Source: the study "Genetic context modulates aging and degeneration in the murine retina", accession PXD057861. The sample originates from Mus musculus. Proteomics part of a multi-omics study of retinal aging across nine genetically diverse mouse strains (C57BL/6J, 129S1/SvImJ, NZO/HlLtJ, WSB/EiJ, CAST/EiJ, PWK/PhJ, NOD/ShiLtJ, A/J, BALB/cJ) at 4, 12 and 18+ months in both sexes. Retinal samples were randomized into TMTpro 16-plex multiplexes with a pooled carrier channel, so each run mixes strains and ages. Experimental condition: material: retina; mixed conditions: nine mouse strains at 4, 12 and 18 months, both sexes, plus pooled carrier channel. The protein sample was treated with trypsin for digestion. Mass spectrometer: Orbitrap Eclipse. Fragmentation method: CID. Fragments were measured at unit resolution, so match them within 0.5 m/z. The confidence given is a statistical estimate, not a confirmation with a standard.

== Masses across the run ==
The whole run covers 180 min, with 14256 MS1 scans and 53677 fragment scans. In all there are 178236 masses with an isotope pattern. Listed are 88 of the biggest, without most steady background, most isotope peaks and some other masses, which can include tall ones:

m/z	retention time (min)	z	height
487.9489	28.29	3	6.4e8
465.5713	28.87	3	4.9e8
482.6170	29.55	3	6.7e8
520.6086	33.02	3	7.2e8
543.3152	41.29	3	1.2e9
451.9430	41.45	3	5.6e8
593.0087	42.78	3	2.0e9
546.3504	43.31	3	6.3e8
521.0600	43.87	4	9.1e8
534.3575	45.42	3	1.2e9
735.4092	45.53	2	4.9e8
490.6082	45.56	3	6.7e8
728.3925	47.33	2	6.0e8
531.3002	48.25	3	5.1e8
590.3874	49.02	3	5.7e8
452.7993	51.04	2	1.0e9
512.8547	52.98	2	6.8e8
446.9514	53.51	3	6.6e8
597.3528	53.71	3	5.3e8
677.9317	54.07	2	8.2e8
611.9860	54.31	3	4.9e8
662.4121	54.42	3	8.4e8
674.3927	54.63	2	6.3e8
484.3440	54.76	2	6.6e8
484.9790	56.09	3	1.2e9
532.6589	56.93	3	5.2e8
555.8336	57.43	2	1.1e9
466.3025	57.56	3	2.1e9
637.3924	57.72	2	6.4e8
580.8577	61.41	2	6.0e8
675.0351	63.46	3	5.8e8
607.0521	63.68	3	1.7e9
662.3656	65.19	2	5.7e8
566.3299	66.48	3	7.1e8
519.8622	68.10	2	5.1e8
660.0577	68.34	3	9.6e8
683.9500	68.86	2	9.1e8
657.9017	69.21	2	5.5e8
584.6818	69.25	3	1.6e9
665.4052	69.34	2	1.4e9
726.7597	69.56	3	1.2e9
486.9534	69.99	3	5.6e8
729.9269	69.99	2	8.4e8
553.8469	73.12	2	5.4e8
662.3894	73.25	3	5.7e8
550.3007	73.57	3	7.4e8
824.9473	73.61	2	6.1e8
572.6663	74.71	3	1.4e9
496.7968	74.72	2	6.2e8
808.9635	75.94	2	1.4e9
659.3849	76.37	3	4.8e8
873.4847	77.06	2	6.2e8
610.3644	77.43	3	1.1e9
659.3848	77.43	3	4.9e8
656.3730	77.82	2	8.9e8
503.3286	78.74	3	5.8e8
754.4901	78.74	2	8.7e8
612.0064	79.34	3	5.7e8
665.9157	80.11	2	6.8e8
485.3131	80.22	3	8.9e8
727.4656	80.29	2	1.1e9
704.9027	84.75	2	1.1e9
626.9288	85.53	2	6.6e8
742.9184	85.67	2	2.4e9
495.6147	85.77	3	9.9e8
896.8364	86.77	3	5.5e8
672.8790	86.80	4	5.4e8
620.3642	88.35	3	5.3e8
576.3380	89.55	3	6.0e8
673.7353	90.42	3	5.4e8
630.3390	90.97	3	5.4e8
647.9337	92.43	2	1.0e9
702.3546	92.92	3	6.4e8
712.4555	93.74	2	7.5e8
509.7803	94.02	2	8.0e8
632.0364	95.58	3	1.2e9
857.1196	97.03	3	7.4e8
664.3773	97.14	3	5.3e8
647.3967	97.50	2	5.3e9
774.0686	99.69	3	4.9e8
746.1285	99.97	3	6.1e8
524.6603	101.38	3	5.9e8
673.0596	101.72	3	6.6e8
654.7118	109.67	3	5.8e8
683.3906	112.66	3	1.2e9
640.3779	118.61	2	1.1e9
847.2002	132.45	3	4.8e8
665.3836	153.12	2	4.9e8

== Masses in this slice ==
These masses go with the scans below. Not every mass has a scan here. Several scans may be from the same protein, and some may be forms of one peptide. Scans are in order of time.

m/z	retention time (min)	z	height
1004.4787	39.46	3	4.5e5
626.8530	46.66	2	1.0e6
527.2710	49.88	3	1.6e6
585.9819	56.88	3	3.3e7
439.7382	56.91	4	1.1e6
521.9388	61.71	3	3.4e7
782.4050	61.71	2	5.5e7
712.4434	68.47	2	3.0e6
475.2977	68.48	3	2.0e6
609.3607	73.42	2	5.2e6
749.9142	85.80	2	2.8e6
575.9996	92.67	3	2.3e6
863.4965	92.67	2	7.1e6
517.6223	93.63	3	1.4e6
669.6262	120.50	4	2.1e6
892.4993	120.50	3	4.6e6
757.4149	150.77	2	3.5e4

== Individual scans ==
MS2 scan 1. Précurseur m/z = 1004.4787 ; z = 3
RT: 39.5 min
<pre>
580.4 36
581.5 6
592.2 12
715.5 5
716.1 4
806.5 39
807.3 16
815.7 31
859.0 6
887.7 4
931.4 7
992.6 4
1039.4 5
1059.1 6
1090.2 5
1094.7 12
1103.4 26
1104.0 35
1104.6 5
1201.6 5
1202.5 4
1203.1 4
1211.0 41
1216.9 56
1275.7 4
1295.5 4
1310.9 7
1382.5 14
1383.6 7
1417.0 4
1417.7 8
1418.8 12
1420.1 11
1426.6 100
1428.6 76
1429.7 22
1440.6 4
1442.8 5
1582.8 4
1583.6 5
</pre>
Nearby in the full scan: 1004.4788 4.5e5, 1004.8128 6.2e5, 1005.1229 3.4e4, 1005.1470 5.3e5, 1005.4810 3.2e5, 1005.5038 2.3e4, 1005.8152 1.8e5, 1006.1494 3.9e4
Best candidate: (tmtpro)-SAEPTREPGAEAESGSESEPEPGPGPR
Estimated probability: 90%
Matched peaks: 580.4 [y6]; 581.5 [y6 M+1]; 592.2 [b3]; 715.5 [b11²⁺]; 806.5 [y8]; 807.3 [y8 M+1]; 815.7 [b13²⁺]; 859.0 [b14²⁺]; 887.7 [b15²⁺]; 1094.7 [b19-H2O²⁺]; 1104.0 [b19²⁺]; 1211.0 [y24²⁺]; 1216.9 [b21²⁺]; 1295.5 [y13]; 1310.9 [y26²⁺]; 1382.5 [y14]; 1383.6 [y14 M+1]; 1582.8 [y16]

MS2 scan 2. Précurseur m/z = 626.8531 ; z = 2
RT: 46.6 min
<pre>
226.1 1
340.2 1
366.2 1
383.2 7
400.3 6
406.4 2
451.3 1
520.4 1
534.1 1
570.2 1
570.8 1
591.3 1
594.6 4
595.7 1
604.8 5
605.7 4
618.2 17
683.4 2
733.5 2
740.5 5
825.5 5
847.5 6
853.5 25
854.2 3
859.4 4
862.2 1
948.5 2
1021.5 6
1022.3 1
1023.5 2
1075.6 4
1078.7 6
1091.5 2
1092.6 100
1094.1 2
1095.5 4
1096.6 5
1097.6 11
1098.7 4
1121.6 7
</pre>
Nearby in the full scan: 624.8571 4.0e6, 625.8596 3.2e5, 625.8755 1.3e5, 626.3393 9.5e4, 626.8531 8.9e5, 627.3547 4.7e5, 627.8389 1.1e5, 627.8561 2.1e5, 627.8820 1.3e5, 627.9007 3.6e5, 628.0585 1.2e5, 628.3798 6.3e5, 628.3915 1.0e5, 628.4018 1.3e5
Best candidate: (tmtpro)-TNYGIPQR
Estimated probability: 99%
Matched peaks: 383.2 [y3-NH3]; 400.3 [y3]; 406.4 [b1]; 520.4 [b2]; 618.2 [prec-H2O²⁺]; 683.4 [b3]; 733.5 [y6]; 740.5 [b4]; 825.5 [a5]; 847.5 [y7]; 853.5 [b5]; 1078.7 [b7]

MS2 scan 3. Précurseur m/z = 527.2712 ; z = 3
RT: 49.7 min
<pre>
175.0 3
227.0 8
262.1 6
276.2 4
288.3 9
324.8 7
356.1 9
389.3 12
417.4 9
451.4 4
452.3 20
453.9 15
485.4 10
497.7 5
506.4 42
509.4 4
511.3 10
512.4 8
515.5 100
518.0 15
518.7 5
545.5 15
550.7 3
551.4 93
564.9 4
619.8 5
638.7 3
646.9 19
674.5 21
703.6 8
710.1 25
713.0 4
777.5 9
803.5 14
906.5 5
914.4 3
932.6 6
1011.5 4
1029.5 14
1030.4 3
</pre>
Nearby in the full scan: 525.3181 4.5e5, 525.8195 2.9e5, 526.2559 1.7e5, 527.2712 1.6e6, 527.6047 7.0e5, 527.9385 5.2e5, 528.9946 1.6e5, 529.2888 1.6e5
Best candidate: (tmtpro)-M(ox)VPEEEQELR
Estimated probability: 99%
Matched peaks: 288.3 [y2]; 324.8 [b3²⁺]; 389.3 [b4²⁺]; 417.4 [y3]; 452.3 [b1]; 453.9 [b5²⁺]; 506.4 [y8-H2O²⁺]; 509.4 [b6-H2O²⁺]; 515.5 [y8²⁺]; 545.5 [y4]; 551.4 [b2]; 564.9 [y9²⁺]; 646.9 [b8²⁺]; 674.5 [y5]; 703.6 [b9²⁺]; 777.5 [b4]; 803.5 [y6]; 906.5 [b5]; 932.6 [y7]; 1029.5 [y8]; 1030.4 [y8 M+1]

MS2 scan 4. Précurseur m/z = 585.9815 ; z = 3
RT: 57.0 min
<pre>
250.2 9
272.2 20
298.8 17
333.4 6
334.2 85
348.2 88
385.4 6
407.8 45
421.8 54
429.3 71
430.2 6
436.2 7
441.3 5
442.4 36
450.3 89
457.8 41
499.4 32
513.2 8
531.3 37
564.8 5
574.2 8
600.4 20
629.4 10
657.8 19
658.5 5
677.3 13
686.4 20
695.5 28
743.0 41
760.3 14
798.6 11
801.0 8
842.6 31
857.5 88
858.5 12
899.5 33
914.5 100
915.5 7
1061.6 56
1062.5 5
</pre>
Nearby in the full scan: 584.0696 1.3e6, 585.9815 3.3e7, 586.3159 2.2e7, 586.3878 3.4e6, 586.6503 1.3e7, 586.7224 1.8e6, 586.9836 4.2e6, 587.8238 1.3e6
Best candidate: (tmtpro)-HGPVFGPC(cam)SQLPR
Estimated probability: 99%
Matched peaks: 250.2 [b2²⁺]; 272.2 [y2]; 298.8 [b3²⁺]; 348.2 [b4²⁺]; 385.4 [y3]; 421.8 [b5²⁺]; 429.3 [y7²⁺]; 441.3 [b6-H2O²⁺]; 442.4 [b1]; 450.3 [b6²⁺]; 457.8 [y8²⁺]; 513.2 [y4]; 531.3 [y9²⁺]; 600.4 [y5]; 629.4 [y11²⁺]; 657.8 [y12²⁺]; 686.4 [b10²⁺]; 695.5 [b4]; 743.0 [b11²⁺]; 760.3 [y6]; 842.6 [b5]; 857.5 [y7]; 858.5 [y7 M+1]; 899.5 [b6]; 914.5 [y8]; 915.5 [y8 M+1]; 1061.6 [y9]; 1062.5 [y9 M+1]

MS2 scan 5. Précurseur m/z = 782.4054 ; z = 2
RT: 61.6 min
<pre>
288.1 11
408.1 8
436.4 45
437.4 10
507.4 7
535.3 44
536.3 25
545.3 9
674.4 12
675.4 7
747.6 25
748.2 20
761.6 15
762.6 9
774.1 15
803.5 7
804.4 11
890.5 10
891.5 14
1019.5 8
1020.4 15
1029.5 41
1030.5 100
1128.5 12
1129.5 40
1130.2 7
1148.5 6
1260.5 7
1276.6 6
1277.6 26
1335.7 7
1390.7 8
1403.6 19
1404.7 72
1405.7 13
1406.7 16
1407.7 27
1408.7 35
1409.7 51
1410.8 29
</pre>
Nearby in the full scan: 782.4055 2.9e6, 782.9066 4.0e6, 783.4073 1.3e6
Compared with scan 3, the neutral mass is about 16.00 Da lighter. Recurring here: that scan's y2, y4, y5, y6 and y8. Shifted by that mass: that scan's b1 to 436.4, b2 to 535.3, b4 to 761.6, b5 to 890.5.
Best candidate: (tmtpro)-MVPEEEQELR
Estimated probability: 99%
Matched peaks: 288.1 [y2]; 408.1 [a1]; 436.4 [b1]; 437.4 [b1 M+1]; 507.4 [a2]; 535.3 [b2]; 545.3 [y4]; 674.4 [y5]; 761.6 [b4]; 762.6 [b4 M+1]; 803.5 [y6]; 890.5 [b5]; 1019.5 [b6]; 1029.5 [y8]; 1128.5 [y9]; 1129.5 [b7-H2O]; 1276.6 [b8]

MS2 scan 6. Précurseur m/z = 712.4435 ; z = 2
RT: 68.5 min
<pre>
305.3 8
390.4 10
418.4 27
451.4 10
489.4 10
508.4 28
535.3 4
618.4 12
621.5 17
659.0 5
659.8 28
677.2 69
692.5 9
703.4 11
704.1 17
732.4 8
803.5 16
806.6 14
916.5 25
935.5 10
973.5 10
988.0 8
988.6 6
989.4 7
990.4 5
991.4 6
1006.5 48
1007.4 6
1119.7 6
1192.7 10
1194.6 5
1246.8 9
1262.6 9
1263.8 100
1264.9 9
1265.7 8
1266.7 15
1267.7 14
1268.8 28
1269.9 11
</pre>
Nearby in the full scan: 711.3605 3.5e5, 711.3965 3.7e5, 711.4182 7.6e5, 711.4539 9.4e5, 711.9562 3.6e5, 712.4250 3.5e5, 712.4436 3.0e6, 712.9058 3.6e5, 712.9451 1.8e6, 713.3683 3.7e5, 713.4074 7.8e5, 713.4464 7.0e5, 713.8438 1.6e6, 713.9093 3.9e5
Best candidate: (tmtpro)-IAENALGK(tmtpro)
Estimated probability: 99%
Matched peaks: 390.4 [a1]; 418.4 [b1]; 451.4 [y1]; 489.4 [b2]; 508.4 [y2]; 618.4 [b3]; 621.5 [y3]; 692.5 [y4]; 703.4 [prec-H2O²⁺]; 732.4 [b4]; 803.5 [b5]; 806.6 [y5]; 916.5 [b6]; 935.5 [y6]; 973.5 [b7]; 988.6 [y7-H2O]; 989.4 [y7-NH3]; 990.4 [y7-NH3 M+1]; 1006.5 [y7]; 1007.4 [y7 M+1]

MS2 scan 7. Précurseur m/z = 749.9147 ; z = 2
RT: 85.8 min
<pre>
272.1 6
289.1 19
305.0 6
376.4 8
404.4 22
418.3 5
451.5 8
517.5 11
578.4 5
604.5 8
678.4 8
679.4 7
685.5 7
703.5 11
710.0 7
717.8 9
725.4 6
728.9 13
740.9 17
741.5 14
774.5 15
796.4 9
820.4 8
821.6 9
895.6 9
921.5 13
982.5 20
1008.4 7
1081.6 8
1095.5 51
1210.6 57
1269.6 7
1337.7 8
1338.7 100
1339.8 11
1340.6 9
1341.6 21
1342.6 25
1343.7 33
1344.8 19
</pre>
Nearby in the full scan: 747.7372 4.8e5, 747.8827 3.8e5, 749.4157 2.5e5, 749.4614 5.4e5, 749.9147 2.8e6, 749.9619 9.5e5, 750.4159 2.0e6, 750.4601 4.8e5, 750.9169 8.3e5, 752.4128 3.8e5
Best candidate: (tmtpro)-VLSVAFSSDNR
Estimated probability: 99%
Matched peaks: 272.1 [y2-NH3]; 289.1 [y2]; 376.4 [a1]; 404.4 [b1]; 517.5 [b2]; 578.4 [y5]; 604.5 [b3]; 685.5 [b4-H2O]; 703.5 [b4]; 725.4 [y6]; 740.9 [prec-H2O²⁺]; 774.5 [b5]; 796.4 [y7]; 895.6 [y8]; 921.5 [b6]; 982.5 [y9]; 1095.5 [y10]; 1210.6 [b9]

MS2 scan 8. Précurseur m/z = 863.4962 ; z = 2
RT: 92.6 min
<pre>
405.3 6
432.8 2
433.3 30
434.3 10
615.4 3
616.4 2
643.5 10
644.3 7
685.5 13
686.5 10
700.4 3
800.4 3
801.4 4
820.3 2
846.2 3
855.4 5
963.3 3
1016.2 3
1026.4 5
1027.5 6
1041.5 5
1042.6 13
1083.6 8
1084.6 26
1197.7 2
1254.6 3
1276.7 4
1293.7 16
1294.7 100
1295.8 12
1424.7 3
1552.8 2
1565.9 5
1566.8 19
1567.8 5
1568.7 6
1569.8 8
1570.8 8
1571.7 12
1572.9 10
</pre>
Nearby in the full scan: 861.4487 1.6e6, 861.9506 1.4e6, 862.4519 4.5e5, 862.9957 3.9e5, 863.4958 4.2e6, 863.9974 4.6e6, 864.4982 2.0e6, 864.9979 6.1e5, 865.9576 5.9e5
Best candidate: (tmtpro)-QPIGPEDVLGLQR
Estimated probability: 90%
Matched peaks: 405.3 [a1]; 433.3 [b1]; 434.3 [b1 M+1]; 615.4 [a3]; 643.5 [b3]; 685.5 [y6]; 700.4 [b4]; 800.4 [y7]; 1026.4 [y9]; 1041.5 [b7]; 1083.6 [y10]; 1276.7 [y12-NH3]; 1293.7 [y12 or b10-NH3]

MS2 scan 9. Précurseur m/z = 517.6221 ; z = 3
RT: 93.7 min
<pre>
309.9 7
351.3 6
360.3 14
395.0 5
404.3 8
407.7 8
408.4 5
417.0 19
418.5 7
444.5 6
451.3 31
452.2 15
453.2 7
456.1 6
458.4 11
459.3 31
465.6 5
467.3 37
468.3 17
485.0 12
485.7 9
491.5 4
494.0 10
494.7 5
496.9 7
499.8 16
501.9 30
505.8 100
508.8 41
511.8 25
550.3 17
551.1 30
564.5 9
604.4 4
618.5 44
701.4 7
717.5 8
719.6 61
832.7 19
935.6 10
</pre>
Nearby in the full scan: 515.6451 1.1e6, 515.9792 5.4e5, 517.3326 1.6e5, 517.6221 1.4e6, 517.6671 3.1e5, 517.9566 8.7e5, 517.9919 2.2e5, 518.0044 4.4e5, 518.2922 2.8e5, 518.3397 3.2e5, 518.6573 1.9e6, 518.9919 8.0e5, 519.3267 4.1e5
Best candidate: (tmtpro)-LWDLTT(-h2o)GTTTR
Estimated probability: 35%
Competing matches: (tmtpro)-LWDLTTGTT(-h2o)TR (15%); (tmtpro)-LWDLTTGT(-h2o)TTR (15%); (tmtpro)-LWDLTTGTTT(-h2o)R (15%); none of these (20%)
The peaks do not settle the modification site.
Matched peaks under the best match: 309.9 [y6²⁺]; 360.3 [y7²⁺ or y3-NH3]; 417.0 [y8²⁺]; 418.5 [b1]; 458.4 [b5-H2O²⁺]; 465.6 [y9-H2O²⁺]; 467.3 [b5²⁺]; 508.8 [b6²⁺]; 511.8 [prec-H2O³⁺]; 604.4 [b2]; 618.5 [y6]; 719.6 [y7 or b3]; 832.7 [b4 or y8]

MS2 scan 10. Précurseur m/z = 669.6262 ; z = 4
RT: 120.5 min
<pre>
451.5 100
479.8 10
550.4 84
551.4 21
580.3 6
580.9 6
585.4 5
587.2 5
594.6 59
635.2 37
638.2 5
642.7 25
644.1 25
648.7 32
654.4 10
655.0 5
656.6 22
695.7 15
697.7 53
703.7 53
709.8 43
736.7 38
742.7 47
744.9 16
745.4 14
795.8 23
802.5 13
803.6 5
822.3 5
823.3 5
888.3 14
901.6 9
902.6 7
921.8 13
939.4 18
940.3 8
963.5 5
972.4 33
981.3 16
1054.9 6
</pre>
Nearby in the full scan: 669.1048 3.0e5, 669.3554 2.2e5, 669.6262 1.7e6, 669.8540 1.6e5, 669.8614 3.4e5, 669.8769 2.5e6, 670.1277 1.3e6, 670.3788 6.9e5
Best candidate: (tmtpro)-ILVGDVGQTVDDPYTTFVK(tmtpro)
Estimated probability: 99%
Matched peaks: 451.5 [y1]; 550.4 [y2]; 551.4 [y2 M+1]; 585.4 [b9-H2O²⁺]; 594.6 [b9²⁺]; 635.2 [b10-H2O²⁺]; 638.2 [y8²⁺]; 644.1 [b10²⁺]; 695.7 [y9²⁺]; 697.7 [y3]; 744.9 [y10²⁺]; 795.8 [y11²⁺]; 802.5 [b5]; 803.6 [b5 M+1]; 888.3 [y13²⁺]; 901.6 [b6]; 939.4 [b15²⁺]; 981.3 [b16-H2O²⁺]; 1054.9 [b17-H2O²⁺]

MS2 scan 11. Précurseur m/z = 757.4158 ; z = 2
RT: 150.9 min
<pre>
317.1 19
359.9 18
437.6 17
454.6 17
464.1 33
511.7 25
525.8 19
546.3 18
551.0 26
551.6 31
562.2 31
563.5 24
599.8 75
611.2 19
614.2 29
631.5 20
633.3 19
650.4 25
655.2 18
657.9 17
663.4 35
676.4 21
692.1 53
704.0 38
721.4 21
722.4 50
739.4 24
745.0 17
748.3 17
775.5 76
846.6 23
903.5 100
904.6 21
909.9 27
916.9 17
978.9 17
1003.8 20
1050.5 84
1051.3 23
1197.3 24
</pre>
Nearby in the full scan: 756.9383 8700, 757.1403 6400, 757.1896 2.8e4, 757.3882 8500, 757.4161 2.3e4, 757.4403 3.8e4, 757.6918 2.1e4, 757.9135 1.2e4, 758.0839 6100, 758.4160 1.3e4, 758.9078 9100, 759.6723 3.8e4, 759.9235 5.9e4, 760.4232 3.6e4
Best candidate: (tmtpro)-EEIVQFFQGL
Estimated probability: 85%
Competing matches: (tmtpro)-EEIVQFFQGI (15%)
These differ only by I and L, which have the same mass.
Matched peaks under the best match: 317.1 [y3]; 464.1 [y4]; 563.5 [b2]; 611.2 [y5]; 676.4 [b3]; 739.4 [y6]; 748.3 [prec-H2O²⁺]; 775.5 [b4]; 903.5 [b5]; 904.6 [b5 M+1]; 1050.5 [b6]

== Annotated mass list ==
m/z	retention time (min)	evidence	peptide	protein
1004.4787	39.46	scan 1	(tmtpro)-SAEPTREPGAEAESGSESEPEPGPGPR	Unc119
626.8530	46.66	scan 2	(tmtpro)-TNYGIPQR	Rack1
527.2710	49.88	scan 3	(tmtpro)-M(ox)VPEEEQELR	Rlbp1
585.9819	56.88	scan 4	(tmtpro)-HGPVFGPC(cam)SQLPR	Rlbp1
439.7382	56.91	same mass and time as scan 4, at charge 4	(tmtpro)-HGPVFGPC(cam)SQLPR	Rlbp1
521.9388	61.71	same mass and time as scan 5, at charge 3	(tmtpro)-MVPEEEQELR	Rlbp1
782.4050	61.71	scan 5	(tmtpro)-MVPEEEQELR	Rlbp1
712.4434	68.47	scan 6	(tmtpro)-IAENALGK(tmtpro)	Hnrnph3
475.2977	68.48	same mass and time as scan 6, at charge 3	(tmtpro)-IAENALGK(tmtpro)	Hnrnph3
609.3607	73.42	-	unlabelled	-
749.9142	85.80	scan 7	(tmtpro)-VLSVAFSSDNR	Rack1
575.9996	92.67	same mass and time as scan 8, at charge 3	(tmtpro)-QPIGPEDVLGLQR	Unc119
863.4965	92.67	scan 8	(tmtpro)-QPIGPEDVLGLQR	Unc119
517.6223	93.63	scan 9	(tmtpro)-LWDLTT(-h2o)GTTTR (only a guess)	Rack1, if the peptide is right
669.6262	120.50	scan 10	(tmtpro)-ILVGDVGQTVDDPYTTFVK(tmtpro)	Cfl1
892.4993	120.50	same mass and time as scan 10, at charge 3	(tmtpro)-ILVGDVGQTVDDPYTTFVK(tmtpro)	Cfl1
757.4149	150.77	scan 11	(tmtpro)-EEIVQFFQGL	Hnrnph3

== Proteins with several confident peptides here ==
- Scans 1 and 8: 2 peptides of Protein unc-119 homolog A (Unc119, Q9Z2R6). These scans cover residues 24-50 and 58-70 of its 240 residues.
- Scans 2 and 7: 2 peptides of Small ribosomal subunit protein RACK1 (Rack1, P68040). These scans cover residues 50-57 and 108-118 of its 317 residues. Scan 9 may belong here too.
- Scans 3, 4 and 5: 2 peptides of Retinaldehyde-binding protein 1 (Rlbp1, Q9Z275). These scans cover residues 10-19 and 30-42 of its 317 residues.
- Scans 6 and 11: 2 peptides of Heterogeneous nuclear ribonucleoprotein H3 (Hnrnph3, D3Z3N4). These scans cover residues 30-39 and 69-76 of its 346 residues.